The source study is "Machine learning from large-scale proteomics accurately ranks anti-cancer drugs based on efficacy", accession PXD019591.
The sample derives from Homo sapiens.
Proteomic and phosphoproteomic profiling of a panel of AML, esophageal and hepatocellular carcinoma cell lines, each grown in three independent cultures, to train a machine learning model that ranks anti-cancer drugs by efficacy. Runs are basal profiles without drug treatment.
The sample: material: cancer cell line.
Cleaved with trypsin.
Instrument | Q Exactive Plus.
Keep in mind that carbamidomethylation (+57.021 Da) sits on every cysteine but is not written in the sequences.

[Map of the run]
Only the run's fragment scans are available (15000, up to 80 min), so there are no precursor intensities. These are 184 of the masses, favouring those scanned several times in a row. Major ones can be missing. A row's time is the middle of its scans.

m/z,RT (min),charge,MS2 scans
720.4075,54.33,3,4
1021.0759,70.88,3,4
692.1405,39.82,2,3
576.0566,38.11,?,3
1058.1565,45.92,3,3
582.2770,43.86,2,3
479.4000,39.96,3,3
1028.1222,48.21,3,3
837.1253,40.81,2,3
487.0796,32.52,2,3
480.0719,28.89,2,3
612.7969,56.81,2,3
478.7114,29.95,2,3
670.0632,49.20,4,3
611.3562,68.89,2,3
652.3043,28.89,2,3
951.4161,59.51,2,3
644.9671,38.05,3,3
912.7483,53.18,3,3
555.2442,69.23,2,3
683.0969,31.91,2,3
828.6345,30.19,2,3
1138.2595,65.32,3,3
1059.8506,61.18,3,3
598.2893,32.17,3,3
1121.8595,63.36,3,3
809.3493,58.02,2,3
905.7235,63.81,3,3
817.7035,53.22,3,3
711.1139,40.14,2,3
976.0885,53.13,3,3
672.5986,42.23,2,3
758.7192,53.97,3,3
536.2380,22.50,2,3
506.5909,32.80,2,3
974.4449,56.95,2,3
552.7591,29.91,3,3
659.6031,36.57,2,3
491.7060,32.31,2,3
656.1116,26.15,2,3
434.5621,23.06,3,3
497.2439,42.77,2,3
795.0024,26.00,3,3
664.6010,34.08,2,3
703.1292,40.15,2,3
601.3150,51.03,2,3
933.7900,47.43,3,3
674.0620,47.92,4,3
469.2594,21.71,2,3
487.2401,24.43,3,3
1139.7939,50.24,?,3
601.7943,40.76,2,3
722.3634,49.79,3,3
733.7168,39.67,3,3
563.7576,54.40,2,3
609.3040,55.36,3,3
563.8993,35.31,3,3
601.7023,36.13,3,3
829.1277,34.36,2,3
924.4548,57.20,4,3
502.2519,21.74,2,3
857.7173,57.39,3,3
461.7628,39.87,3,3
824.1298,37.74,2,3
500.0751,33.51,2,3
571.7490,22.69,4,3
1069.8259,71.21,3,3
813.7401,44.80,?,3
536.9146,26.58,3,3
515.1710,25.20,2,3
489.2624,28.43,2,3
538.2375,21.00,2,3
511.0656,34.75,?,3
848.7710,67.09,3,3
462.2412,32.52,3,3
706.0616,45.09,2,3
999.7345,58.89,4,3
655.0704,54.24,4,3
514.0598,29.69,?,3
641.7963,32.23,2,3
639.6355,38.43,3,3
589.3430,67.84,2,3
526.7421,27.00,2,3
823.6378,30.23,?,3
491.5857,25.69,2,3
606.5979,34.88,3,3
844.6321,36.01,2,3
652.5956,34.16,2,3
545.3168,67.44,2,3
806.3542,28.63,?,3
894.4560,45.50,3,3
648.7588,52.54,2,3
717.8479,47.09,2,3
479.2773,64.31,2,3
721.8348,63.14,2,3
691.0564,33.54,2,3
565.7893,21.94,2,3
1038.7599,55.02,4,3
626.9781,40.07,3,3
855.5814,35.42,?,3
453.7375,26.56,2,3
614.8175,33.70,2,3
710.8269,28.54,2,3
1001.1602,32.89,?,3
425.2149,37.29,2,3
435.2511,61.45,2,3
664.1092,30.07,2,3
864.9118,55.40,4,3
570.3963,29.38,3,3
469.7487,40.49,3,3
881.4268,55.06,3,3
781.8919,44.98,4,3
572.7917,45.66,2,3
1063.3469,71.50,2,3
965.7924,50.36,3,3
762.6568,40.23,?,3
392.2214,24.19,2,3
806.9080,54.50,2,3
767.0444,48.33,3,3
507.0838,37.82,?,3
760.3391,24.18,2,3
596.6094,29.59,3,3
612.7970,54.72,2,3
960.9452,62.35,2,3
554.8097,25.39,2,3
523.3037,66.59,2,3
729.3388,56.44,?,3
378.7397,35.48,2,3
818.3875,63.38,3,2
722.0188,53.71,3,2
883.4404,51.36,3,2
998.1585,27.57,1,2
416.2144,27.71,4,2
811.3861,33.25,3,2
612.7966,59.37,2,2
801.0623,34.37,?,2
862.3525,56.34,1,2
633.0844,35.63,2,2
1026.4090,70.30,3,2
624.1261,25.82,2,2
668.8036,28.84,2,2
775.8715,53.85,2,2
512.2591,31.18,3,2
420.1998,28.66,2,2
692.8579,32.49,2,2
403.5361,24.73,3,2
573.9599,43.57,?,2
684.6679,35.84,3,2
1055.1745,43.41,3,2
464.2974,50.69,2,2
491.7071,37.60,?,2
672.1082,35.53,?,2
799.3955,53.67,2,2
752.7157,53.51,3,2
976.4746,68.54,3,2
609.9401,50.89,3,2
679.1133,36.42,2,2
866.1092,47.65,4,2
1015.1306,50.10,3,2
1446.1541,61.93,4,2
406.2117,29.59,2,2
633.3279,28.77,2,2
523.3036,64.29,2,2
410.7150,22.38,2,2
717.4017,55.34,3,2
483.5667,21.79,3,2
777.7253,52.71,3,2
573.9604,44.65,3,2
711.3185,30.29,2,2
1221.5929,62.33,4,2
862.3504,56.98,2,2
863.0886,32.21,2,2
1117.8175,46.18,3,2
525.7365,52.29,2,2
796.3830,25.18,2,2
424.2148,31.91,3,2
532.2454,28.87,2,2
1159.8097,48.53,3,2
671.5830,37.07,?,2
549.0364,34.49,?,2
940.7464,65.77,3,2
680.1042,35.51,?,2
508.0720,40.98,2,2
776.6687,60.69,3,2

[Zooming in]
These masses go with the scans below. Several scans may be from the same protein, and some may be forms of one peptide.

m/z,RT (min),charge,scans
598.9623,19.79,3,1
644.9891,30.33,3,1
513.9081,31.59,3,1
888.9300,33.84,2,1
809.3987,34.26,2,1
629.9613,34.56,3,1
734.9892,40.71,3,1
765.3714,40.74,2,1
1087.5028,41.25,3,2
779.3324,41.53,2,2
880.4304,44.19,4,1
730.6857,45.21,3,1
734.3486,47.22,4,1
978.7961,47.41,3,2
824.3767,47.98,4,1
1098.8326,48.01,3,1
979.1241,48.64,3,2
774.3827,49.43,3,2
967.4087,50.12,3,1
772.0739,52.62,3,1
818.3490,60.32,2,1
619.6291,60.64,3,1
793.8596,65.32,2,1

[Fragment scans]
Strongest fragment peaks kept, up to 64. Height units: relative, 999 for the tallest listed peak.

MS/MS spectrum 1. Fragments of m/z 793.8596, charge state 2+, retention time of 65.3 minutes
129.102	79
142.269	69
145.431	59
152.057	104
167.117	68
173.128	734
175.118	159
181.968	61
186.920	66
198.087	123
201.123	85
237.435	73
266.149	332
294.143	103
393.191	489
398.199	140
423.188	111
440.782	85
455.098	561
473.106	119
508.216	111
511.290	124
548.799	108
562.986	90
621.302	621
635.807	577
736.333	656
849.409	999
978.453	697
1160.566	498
Likeliest peptide: TVQS[Phospho]LEIDLDSMR
Reliability: very high
Source protein: Keratin, type I cytoskeletal 18 (KRT18, P05783) (or a close relative)
Assigned peaks:
* 173.128 = a2
* 175.118 = y1
* 201.123 = b2
* 393.191 = y3
* 398.199 = b4-H3PO4
* 508.216 = y4
* 511.290 = b5-H3PO4
* 621.302 = y5
* 736.333 = y6
* 849.409 = y7
* 978.453 = y8
* 1160.566 = y10-H3PO4

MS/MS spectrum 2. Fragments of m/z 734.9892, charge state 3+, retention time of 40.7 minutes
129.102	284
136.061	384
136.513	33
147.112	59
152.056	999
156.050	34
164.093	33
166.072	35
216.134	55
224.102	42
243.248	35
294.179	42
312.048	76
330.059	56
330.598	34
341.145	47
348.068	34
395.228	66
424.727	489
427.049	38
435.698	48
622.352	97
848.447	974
Likeliest peptide: SKSQDADS[Phospho]PGSSGAPENLTFK
Reliability: low
Alternatives: SKSQDADSPGSS[Phospho]GAPENLTFK (very low); SKSQDADSPGS[Phospho]SGAPENLTFK (very low); SKS[Phospho]QDADSPGSSGAPENLTFK (very low)
Positional isomers that this scan does not fully resolve.
Source protein: Afadin (AFDN, P55196)
Assigned peaks under the best match:
* 129.102 = y1-H2O
* 147.112 = y1
* 216.134 = b2
* 294.179 = y2
* 341.145 = int PEN
* 395.228 = y3
* 424.727 = y7^2
* 622.352 = y5
* 848.447 = y7

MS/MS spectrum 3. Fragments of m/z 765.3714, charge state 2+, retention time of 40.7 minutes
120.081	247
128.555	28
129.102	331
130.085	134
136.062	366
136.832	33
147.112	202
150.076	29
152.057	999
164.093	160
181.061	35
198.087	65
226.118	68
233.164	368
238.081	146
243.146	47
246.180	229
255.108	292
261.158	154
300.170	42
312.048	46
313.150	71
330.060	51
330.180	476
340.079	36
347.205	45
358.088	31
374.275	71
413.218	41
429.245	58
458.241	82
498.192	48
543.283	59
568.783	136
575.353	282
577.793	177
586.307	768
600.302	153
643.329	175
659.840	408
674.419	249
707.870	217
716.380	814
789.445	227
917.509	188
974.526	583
Likeliest peptide: LFS[Phospho]QGQDVSNKVK
Reliability: very high
Source protein: Afadin (AFDN, P55196)
Assigned peaks:
* 120.081 = immonium F
* 129.102 = y1-H2O
* 130.085 = y1-NH3
* 147.112 = y1
* 233.164 = a2
* 243.146 = b2-H2O
* 246.180 = y2
* 261.158 = b2
* 330.180 = b3-H3PO4
* 374.275 = y3
* 429.245 = int VSNK
* 458.241 = b4-H3PO4
* 543.283 = y10-NH3^2
* 575.353 = y5
* 586.307 = y11-H3PO4^2
* 659.840 = y12-H3PO4^2
* 674.419 = y6
* 716.380 = parent-H3PO4^2
* 789.445 = y7
* 917.509 = y8
* 974.526 = y9

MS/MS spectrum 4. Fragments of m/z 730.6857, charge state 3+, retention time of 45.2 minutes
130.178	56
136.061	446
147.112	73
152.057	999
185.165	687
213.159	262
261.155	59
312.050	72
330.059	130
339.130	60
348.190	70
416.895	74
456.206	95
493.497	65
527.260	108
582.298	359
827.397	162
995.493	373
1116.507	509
Likeliest peptide: VLSASEVAALSS[Phospho]PASSAPHSGGK
Reliability: low
Alternatives: VLSASEVAALS[Phospho]SPASSAPHSGGK (very low); VLS[Phospho]ASEVAALSSPASSAPHSGGK (very low); VLSAS[Phospho]EVAALSSPASSAPHSGGK (very low)
Positional isomers that this scan does not fully resolve.
Source protein: Chromodomain-helicase-DNA-binding protein 8 (CHD8, Q9HCK8)
Assigned peaks under the best match:
* 147.112 = y1
* 185.165 = a2
* 213.159 = b2
* 261.155 = y3
* 348.190 = y4
* 582.298 = y6
* 827.397 = y9
* 995.493 = y11

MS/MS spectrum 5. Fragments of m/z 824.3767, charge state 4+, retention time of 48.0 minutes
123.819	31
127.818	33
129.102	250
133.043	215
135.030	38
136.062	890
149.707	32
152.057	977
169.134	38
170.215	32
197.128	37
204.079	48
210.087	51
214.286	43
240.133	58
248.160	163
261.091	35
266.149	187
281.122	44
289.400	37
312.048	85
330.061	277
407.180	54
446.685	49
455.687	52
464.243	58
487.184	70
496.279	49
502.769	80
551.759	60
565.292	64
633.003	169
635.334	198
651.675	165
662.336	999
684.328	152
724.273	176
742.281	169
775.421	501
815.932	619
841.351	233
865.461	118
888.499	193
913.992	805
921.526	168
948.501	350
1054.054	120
Likeliest peptide: EMEHNTVCAAGTS[Phospho]PVGEIGEEKILPTSETK
Reliability: high
Source protein: Protein SON (SON, P18583)
Assigned peaks:
* 129.102 = y1-H2O
* 133.043 = immonium C(cam)
* 169.134 = int PV-CO
* 197.128 = int PV
* 248.160 = y2
* 261.091 = b2
* 464.243 = y4
* 496.279 = int PVGEI
* 662.336 = y6
* 724.273 = b6-H2O
* 742.281 = b6
* 775.421 = y7
* 815.932 = y15^2
* 841.351 = b7
* 865.461 = y16^2
* 888.499 = y8
* 913.992 = y17^2
* 948.501 = y18-H3PO4^2

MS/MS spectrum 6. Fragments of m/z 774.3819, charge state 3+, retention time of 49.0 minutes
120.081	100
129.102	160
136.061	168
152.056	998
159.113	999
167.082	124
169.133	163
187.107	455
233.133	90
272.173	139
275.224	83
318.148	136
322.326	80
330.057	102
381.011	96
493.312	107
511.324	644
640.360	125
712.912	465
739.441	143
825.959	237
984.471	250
Likeliest peptide: SVESTS[Phospho]PEPSKIM[Oxidation]LVEPPVAK
Reliability: low
Alternatives: SVES[Phospho]TSPEPSKIM[Oxidation]LVEPPVAK (very low); SVEST[Phospho]SPEPSKIM[Oxidation]LVEPPVAK (very low)
Positional isomers that this scan does not fully resolve.
Source protein: Protein SON (SON, P18583)
Assigned peaks under the best match:
* 129.102 = y1-H2O
* 159.113 = y3^2
* 187.107 = b2
* 511.324 = y5
* 640.360 = y6
* 712.912 = y13^2
* 739.441 = y7
* 825.959 = y15^2

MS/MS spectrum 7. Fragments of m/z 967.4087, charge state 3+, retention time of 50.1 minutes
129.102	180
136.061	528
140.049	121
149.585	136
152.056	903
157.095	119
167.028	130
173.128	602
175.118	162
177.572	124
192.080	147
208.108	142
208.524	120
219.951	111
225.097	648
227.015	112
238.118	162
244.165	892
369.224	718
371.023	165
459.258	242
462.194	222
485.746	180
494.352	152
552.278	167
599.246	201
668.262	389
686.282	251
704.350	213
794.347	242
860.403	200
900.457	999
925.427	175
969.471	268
Likeliest peptide: SHSESAS[Phospho]PSALSSSPNNLS[Phospho]PTGWSQPK
Reliability: very low
Alternatives: SHSESASPS[Phospho]ALSSSPNNLS[Phospho]PTGWSQPK (very low); SHSESASPSALSSS[Phospho]PNNLS[Phospho]PTGWSQPK (very low); SHSESASPSALS[Phospho]SSPNNLS[Phospho]PTGWSQPK (very low)
Positional isomers that this scan does not fully resolve.
Source protein: RAF proto-oncogene serine/threonine-protein kinase (RAF1, P04049), if the peptide is right
Assigned peaks under the best match:
* 129.102 = y1-H2O
* 225.097 = b2
* 244.165 = y2
* 459.258 = y4
* 462.194 = b10-H3PO4^2
* 599.246 = b6
* 668.262 = b7-H3PO4
* 704.350 = y13-H3PO4^2
* 900.457 = y8
* 969.471 = y9-H3PO4

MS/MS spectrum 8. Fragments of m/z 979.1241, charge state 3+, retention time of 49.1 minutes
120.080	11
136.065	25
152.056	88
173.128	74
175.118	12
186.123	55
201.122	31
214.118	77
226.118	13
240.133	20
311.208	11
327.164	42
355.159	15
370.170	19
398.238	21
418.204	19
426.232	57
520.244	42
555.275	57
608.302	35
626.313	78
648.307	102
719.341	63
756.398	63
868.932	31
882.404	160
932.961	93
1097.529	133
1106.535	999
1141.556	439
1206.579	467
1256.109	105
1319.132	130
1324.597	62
Likeliest peptide: SLGS[Phospho]VQ[Deamidated]APSYGARPVSSAASVYAGAGGSGSR
Reliability: high
Source protein: Keratin, type I cytoskeletal 18 (KRT18, P05783) (or a close relative)
Assigned peaks:
* 173.128 = a2
* 175.118 = y1
* 201.122 = b2
* 240.133 = b3-H2O
* 327.164 = b4-H3PO4
* 426.232 = b5-H3PO4
* 520.244 = y6
* 555.275 = b6-H3PO4
* 626.313 = b7-H3PO4
* 648.307 = y8
* 719.341 = y9
* 868.932 = y19^2
* 882.404 = y10
* 932.961 = y21^2
* 1097.529 = y24-H2O^2
* 1106.535 = y24^2
* 1206.579 = y26^2
* 1256.109 = y27^2
* 1319.132 = y29-H3PO4^2

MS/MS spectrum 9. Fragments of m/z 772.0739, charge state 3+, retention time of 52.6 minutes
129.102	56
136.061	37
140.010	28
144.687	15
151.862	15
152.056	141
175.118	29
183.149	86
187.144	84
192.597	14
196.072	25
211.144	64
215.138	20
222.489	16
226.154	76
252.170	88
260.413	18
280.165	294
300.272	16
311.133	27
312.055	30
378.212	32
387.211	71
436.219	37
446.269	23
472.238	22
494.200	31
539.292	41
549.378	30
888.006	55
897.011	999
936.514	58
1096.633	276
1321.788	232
Likeliest peptide: GSS[Phospho]PLPTATTPKPLIPTEASIR
Reliability: moderate
Alternatives: GS[Phospho]SPLPTATTPKPLIPTEASIR (very low)
Positional isomers that this scan does not fully resolve.
Source protein: Protein misato homolog 1 (MSTO1, Q9BUK6)
Assigned peaks under the best match:
* 175.118 = y1
* 183.149 = int PL-CO
* 211.144 = int PL
* 226.154 = int PK
* 311.133 = b4-H3PO4
* 312.055 = b3
* 378.212 = y7-H2O^2
* 387.211 = y7^2
* 446.269 = y4
* 472.238 = int PTATT
* 549.378 = int PKPLI
* 888.006 = y17-H2O^2
* 897.011 = y17^2
* 1096.633 = y10
* 1321.788 = y12

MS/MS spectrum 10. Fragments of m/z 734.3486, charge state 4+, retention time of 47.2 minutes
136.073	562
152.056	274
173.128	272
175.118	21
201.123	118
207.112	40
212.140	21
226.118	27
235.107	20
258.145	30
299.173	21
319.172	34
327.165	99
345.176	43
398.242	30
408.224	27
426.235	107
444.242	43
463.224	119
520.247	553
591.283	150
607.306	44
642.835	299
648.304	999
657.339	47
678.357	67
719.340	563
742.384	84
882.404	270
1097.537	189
Likeliest peptide: SLGSVQAPS[Phospho]YGARPVSSAASVYAGAGGSGSR
Reliability: very low
Alternatives: SLGSVQAPSYGARPVS[Phospho]SAASVYAGAGGSGSR (very low); SLGSVQAPSYGARPVSS[Phospho]AASVYAGAGGSGSR (very low); SLGSVQAPSYGARPVSSAAS[Phospho]VYAGAGGSGSR (very low)
Positional isomers that this scan does not fully resolve.
Source protein: Keratin, type I cytoskeletal 18 (KRT18, P05783) (or a close relative)
Assigned peaks under the best match:
* 136.073 = immonium Y
* 173.128 = a2
* 175.118 = y1
* 201.123 = b2
* 207.112 = int YA-CO
* 235.107 = int YA
* 258.145 = b3
* 299.173 = int VQA
* 319.172 = y3
* 327.165 = b4-H2O
* 345.176 = b4
* 426.235 = b5-H2O
* 444.242 = b5
* 463.224 = y5
* 520.247 = y6
* 591.283 = y7
* 648.304 = y8
* 719.340 = y9
* 882.404 = y10
* 1097.537 = y24-H3PO4^2

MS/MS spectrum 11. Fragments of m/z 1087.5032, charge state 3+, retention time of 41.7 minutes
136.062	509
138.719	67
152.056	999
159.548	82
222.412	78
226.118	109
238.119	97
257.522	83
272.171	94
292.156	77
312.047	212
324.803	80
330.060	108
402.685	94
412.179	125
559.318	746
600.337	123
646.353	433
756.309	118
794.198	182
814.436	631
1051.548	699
Likeliest peptide: KASVVDPSTESSPAPQEGSEQPAS[Phospho]PASPLSSR
Reliability: low
Source protein: TBC1 domain family member 9B (TBC1D9B, Q66K14), if the peptide is right
Assigned peaks:
* 226.118 = int PQ
* 292.156 = b6-NH3^2
* 559.318 = y5
* 600.337 = b6
* 646.353 = y6
* 814.436 = y8
* 1051.548 = y11-H3PO4

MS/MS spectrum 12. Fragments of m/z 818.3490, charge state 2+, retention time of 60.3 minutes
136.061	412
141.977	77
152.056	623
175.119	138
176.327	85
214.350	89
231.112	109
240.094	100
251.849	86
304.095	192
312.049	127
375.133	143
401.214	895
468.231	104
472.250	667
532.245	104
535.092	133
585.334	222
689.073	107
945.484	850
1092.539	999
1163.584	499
Likeliest peptide: S[Phospho]M[Oxidation]SAAFCSLLAPER
Reliability: moderate
Alternatives: SM[Oxidation]S[Phospho]AAFCSLLAPER (very low)
Positional isomers that this scan does not fully resolve.
Source protein: Ras and Rab interactor 1 (RIN1, Q13671)
Assigned peaks under the best match:
* 175.119 = y1
* 304.095 = b3-H3PO4
* 375.133 = b4-H3PO4
* 401.214 = y3
* 472.250 = y4
* 585.334 = y5
* 945.484 = y8
* 1092.539 = y9
* 1163.584 = y10

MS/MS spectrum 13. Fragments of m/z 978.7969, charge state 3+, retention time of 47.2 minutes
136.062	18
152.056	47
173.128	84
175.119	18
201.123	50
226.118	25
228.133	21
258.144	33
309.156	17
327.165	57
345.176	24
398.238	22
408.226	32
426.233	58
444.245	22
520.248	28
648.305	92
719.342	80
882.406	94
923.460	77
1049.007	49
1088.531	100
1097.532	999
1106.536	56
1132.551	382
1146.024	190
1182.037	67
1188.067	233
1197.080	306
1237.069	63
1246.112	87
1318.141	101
Likeliest peptide: SLGSVQAPSYGARPVSSAAS[Phospho]VYAGAGGSGSR
Reliability: low
Alternatives: SLGSVQAPSYGARPVSS[Phospho]AASVYAGAGGSGSR (very low); SLGSVQAPSYGARPVS[Phospho]SAASVYAGAGGSGSR (very low); SLGSVQAPS[Phospho]YGARPVSSAASVYAGAGGSGSR (very low)
Positional isomers that this scan does not fully resolve.
Source protein: Keratin, type I cytoskeletal 18 (KRT18, P05783) (or a close relative)
Assigned peaks under the best match:
* 173.128 = a2
* 175.119 = y1
* 201.123 = b2
* 228.133 = int VQ
* 258.144 = b3
* 327.165 = b4-H2O
* 345.176 = b4
* 426.233 = b5-H2O
* 444.245 = b5
* 520.248 = y6
* 648.305 = y8
* 719.342 = y9
* 882.406 = y10
* 1049.007 = y23-H3PO4^2
* 1097.532 = y24-H3PO4^2
* 1182.037 = y25^2
* 1197.080 = y26-H3PO4^2
* 1237.069 = y26-H2O^2

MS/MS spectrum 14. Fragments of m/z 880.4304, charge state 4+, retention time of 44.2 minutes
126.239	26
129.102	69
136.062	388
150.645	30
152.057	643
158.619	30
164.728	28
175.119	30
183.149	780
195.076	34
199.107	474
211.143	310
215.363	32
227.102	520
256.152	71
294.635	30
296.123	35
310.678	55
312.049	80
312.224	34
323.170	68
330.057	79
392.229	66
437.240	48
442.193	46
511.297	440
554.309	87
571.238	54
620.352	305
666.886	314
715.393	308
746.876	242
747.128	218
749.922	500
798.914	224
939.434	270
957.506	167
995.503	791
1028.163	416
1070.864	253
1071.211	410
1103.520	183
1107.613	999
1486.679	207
Likeliest peptide: PLPEPSEQEGESVKASQEPS[Phospho]PKPGTEVIPAAPR
Reliability: high
Source protein: FLYWCH family member 2 (FLYWCH2, Q96CP2)
Assigned peaks:
* 175.119 = y1
* 183.149 = a2
* 199.107 = int PE-CO
* 211.143 = b2
* 227.102 = int PE
* 256.152 = y5^2
* 437.240 = b4
* 442.193 = int PSEQ
* 511.297 = y5
* 554.309 = y11^2
* 571.238 = int PSEQE
* 666.886 = y13^2
* 749.922 = y15-H3PO4^2
* 798.914 = y15^2
* 957.506 = y19-H3PO4^2
* 1028.163 = y29^3
* 1103.520 = y31^3
* 1107.613 = y11

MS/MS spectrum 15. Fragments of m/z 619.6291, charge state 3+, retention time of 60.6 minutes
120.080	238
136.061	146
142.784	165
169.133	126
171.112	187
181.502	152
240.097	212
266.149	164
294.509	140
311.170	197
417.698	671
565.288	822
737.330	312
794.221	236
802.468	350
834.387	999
Likeliest peptide: TPVS[Phospho]PVKFSPGDFWGR
Reliability: very low
Alternatives: T[Phospho]PVSPVKFSPGDFWGR (very low); TPVSPVKFS[Phospho]PGDFWGR (very low)
Positional isomers that this scan does not fully resolve.
Source protein: Ribosomal protein S6 kinase beta-1 (RPS6KB1, P23443), if the peptide is right
Assigned peaks under the best match:
* 120.080 = immonium F
* 171.112 = a2
* 417.698 = y7^2
* 565.288 = y4
* 737.330 = y6
* 834.387 = y7

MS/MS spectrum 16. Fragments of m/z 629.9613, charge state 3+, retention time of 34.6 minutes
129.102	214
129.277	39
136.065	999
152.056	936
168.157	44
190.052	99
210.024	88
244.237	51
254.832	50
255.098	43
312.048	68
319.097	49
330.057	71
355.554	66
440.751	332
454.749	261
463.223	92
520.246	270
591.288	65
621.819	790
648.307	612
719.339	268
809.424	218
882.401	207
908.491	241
Likeliest peptide: ARPVS[Phospho]SAASVYAGAGGSGSR
Reliability: very low
Alternatives: ARPVSS[Phospho]AASVYAGAGGSGSR (very low); ARPVSSAAS[Phospho]VYAGAGGSGSR (very low)
Positional isomers that this scan does not fully resolve.
Source protein: Keratin, type I cytoskeletal 18 (KRT18, P05783) (or a close relative)
Assigned peaks under the best match:
* 454.749 = b10-H3PO4^2
* 463.223 = y5
* 520.246 = y6
* 591.288 = y7
* 648.307 = y8
* 719.339 = y9
* 809.424 = b9-H3PO4
* 882.401 = y10
* 908.491 = b10-H3PO4

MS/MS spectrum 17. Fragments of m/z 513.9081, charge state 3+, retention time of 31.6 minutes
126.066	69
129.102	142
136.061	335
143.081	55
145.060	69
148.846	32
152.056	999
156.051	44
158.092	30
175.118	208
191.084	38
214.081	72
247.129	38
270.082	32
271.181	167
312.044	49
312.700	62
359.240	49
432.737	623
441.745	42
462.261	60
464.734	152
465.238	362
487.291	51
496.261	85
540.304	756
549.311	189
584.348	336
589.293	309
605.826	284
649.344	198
Likeliest peptide: GSSMGVRNS[Phospho]PQALR
Reliability: very high
Source protein: Serine/threonine-protein kinase TAO1 (TAOK1, Q7L7X3)
Assigned peaks:
* 145.060 = b2
* 158.092 = y1-NH3
* 175.118 = y1
* 214.081 = b3-H2O
* 359.240 = y3
* 462.261 = y8-H3PO4^2
* 487.291 = y4
* 540.304 = y10-H3PO4^2
* 584.348 = y5
* 589.293 = y10^2
* 605.826 = y11-H3PO4^2
* 649.344 = y12-H3PO4^2

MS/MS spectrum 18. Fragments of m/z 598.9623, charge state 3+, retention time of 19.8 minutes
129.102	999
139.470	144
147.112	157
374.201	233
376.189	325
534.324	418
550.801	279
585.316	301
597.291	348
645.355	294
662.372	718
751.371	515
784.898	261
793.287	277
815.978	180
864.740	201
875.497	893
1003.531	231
Likeliest peptide: KTGSPGS[Phospho]PGAGGVQSTAKK
Reliability: high
Source protein: Cytoplasmic dynein 1 light intermediate chain 2 (DYNC1LI2, O43237)
Assigned peaks:
* 129.102 = y1-H2O
* 147.112 = y1
* 374.201 = b4
* 376.189 = b9-H3PO4^2
* 534.324 = y5
* 550.801 = y12^2
* 585.316 = y13-H3PO4^2
* 597.291 = b7-H3PO4
* 645.355 = y6-NH3
* 662.372 = y6
* 751.371 = b9-H3PO4
* 784.898 = y18-H3PO4^2
* 875.497 = y9
* 1003.531 = y11

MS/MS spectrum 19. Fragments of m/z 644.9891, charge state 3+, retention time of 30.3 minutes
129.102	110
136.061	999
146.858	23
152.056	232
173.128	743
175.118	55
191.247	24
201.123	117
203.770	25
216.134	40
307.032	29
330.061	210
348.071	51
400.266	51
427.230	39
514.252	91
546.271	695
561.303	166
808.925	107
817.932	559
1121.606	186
Likeliest peptide: SISASKAS[Phospho]PPGDLQNPKR
Reliability: low
Alternatives: SISAS[Phospho]KASPPGDLQNPKR (very low); SIS[Phospho]ASKASPPGDLQNPKR (very low)
Positional isomers that this scan does not fully resolve.
Source protein: DNA fragmentation factor subunit alpha (DFFA, O00273), if the peptide is right
Assigned peaks under the best match:
* 173.128 = a2
* 175.118 = y1
* 201.123 = b2
* 216.134 = int SK
* 400.266 = y3
* 427.230 = y7-NH3^2
* 561.303 = y10^2
* 817.932 = y16-H3PO4^2
* 1121.606 = y10

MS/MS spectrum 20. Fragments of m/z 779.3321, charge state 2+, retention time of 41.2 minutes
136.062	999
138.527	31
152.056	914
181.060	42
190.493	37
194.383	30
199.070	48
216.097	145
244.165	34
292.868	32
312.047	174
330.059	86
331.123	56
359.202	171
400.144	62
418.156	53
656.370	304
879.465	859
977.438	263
Likeliest peptide: SQDSYPGS[Phospho]PSLSPR
Reliability: high
Source protein: Ran-binding protein 10 (RANBP10, Q6VN20)
Assigned peaks:
* 199.070 = b2-NH3
* 216.097 = b2
* 331.123 = b3
* 359.202 = y3
* 400.144 = b4-H2O
* 418.156 = b4
* 656.370 = y6
* 879.465 = y9-H3PO4
* 977.438 = y9

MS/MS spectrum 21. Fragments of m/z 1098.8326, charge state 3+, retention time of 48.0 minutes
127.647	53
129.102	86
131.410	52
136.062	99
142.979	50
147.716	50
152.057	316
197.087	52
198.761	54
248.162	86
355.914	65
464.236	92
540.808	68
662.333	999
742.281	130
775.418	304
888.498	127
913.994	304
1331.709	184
Same neutral mass as scan 5, in a different charge state and at about the same time. Shared peaks include scan 5's b6, y2, y4, y6, y7, y8 and y17^2.
Likeliest peptide: EMEHNTVCAAGTS[Phospho]PVGEIGEEKILPTSETK
Reliability: moderate
Alternatives: EMEHNTVCAAGT[Phospho]SPVGEIGEEKILPTSETK (very low)
Positional isomers that this scan does not fully resolve.
Source protein: Protein SON (SON, P18583)
Assigned peaks under the best match:
* 129.102 = y1-H2O
* 248.162 = y2
* 464.236 = y4
* 662.333 = y6
* 742.281 = b6
* 775.418 = y7
* 888.498 = y8
* 913.994 = y17^2
* 1331.709 = y12

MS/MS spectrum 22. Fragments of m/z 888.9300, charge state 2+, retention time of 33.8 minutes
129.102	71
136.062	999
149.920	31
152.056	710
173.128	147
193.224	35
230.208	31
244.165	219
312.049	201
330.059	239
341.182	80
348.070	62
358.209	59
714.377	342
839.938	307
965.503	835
Likeliest peptide: S[Phospho]ISASKASPPGDLQNPK
Reliability: low
Alternatives: SISASKAS[Phospho]PPGDLQNPK (very low); SIS[Phospho]ASKASPPGDLQNPK (very low); SISAS[Phospho]KASPPGDLQNPK (very low)
Positional isomers that this scan does not fully resolve.
Source protein: DNA fragmentation factor subunit alpha (DFFA, O00273)
Assigned peaks under the best match:
* 129.102 = y1-H2O
* 244.165 = y2
* 341.182 = b4-H3PO4
* 358.209 = y3
* 714.377 = y6
* 839.938 = parent-H3PO4^2
* 965.503 = y9

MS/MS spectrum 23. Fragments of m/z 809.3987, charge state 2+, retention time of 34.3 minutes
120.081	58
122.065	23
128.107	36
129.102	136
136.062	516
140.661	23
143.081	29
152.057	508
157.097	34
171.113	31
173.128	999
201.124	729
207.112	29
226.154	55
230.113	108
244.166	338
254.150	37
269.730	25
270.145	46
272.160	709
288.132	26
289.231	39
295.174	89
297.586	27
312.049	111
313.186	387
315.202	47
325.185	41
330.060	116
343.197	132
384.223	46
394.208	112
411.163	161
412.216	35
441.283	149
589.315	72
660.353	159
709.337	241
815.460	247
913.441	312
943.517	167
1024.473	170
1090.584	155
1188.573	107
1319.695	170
Likeliest peptide: TVAASFQSTSVKS[Phospho]PK
Reliability: very high
Source protein: LIM domain and actin-binding protein 1 (LIMA1, Q9UHB6)
Assigned peaks:
* 120.081 = immonium F
* 129.102 = y1-H2O
* 143.081 = int AA
* 171.113 = int VA
* 173.128 = a2
* 201.124 = b2
* 226.154 = y2-H2O
* 230.113 = int AAS
* 244.166 = y2
* 254.150 = b3-H2O
* 272.160 = b3
* 313.186 = y3-H3PO4
* 315.202 = a4
* 325.185 = b4-H2O
* 343.197 = b4
* 411.163 = y3
* 412.216 = b5-H2O
* 441.283 = y4-H3PO4
* 589.315 = y11-H3PO4^2
* 660.353 = y13-H3PO4^2
* 709.337 = y13^2
* 815.460 = y8-H3PO4
* 913.441 = y8
* 943.517 = y9-H3PO4
* 1024.473 = y9-NH3
* 1090.584 = y10-H3PO4
* 1188.573 = y10
* 1319.695 = y13-H3PO4

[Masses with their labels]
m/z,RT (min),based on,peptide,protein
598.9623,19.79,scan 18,KTGSPGS[Phospho]PGAGGVQSTAKK,DYNC1LI2
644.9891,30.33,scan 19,SISASKAS[Phospho]PPGDLQNPKR (only a guess),"DFFA, if the peptide is right"
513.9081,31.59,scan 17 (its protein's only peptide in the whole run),GSSMGVRNS[Phospho]PQALR,TAOK1 (rests on one peptide)
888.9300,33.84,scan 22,S[Phospho]ISASKASPPGDLQNPK (site uncertain),DFFA
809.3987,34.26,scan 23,TVAASFQSTSVKS[Phospho]PK,LIMA1
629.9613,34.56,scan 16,ARPVS[Phospho]SAASVYAGAGGSGSR (site uncertain),KRT18 (or a close relative)
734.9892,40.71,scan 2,SKSQDADS[Phospho]PGSSGAPENLTFK (site uncertain),AFDN
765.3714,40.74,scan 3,LFS[Phospho]QGQDVSNKVK,AFDN
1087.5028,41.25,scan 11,KASVVDPSTESSPAPQEGSEQPAS[Phospho]PASPLSSR (uncertain),"TBC1D9B, if the peptide is right"
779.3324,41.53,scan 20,SQDSYPGS[Phospho]PSLSPR,RANBP10
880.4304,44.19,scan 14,PLPEPSEQEGESVKASQEPS[Phospho]PKPGTEVIPAAPR,FLYWCH2
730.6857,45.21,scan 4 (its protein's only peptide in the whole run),VLSASEVAALSS[Phospho]PASSAPHSGGK (site uncertain),CHD8 (rests on one peptide)
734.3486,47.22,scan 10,SLGSVQAPS[Phospho]YGARPVSSAASVYAGAGGSGSR (site uncertain),KRT18 (or a close relative)
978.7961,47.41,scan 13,SLGSVQAPSYGARPVSSAAS[Phospho]VYAGAGGSGSR (site uncertain),KRT18 (or a close relative)
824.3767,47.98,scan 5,EMEHNTVCAAGTS[Phospho]PVGEIGEEKILPTSETK,SON
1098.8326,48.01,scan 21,EMEHNTVCAAGTS[Phospho]PVGEIGEEKILPTSETK (site uncertain),SON
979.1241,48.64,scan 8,SLGS[Phospho]VQ[Deamidated]APSYGARPVSSAASVYAGAGGSGSR,KRT18 (or a close relative)
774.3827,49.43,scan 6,SVESTS[Phospho]PEPSKIM[Oxidation]LVEPPVAK (site uncertain),SON
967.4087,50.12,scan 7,SHSESAS[Phospho]PSALSSSPNNLS[Phospho]PTGWSQPK (only a guess),"RAF1, if the peptide is right"
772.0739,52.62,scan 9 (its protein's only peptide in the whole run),GSS[Phospho]PLPTATTPKPLIPTEASIR (site uncertain),MSTO1 (rests on one peptide)
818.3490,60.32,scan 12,S[Phospho]M[Oxidation]SAAFCSLLAPER (site uncertain),RIN1
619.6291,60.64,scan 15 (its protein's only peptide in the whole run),TPVS[Phospho]PVKFSPGDFWGR (only a guess),"RPS6KB1, if the peptide is right (rests on one peptide)"
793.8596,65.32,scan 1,TVQS[Phospho]LEIDLDSMR,KRT18 (or a close relative)

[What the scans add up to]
- Scans 1, 8, 10, 13 and 16: 3 peptides of Keratin, type I cytoskeletal 18 (KRT18, P05783). These scans cover residues 15-45 and 302-314 of its 430 residues.
- Scans 2 and 3: 2 peptides of Afadin (AFDN, P55196). These scans cover residues 1772-1792 and 1797-1809 of its 1824 residues.
- Scans 5, 6 and 21: 2 peptides of Protein SON (SON, P18583). These scans cover residues 278-298 and 1544-1573 of its 2426 residues.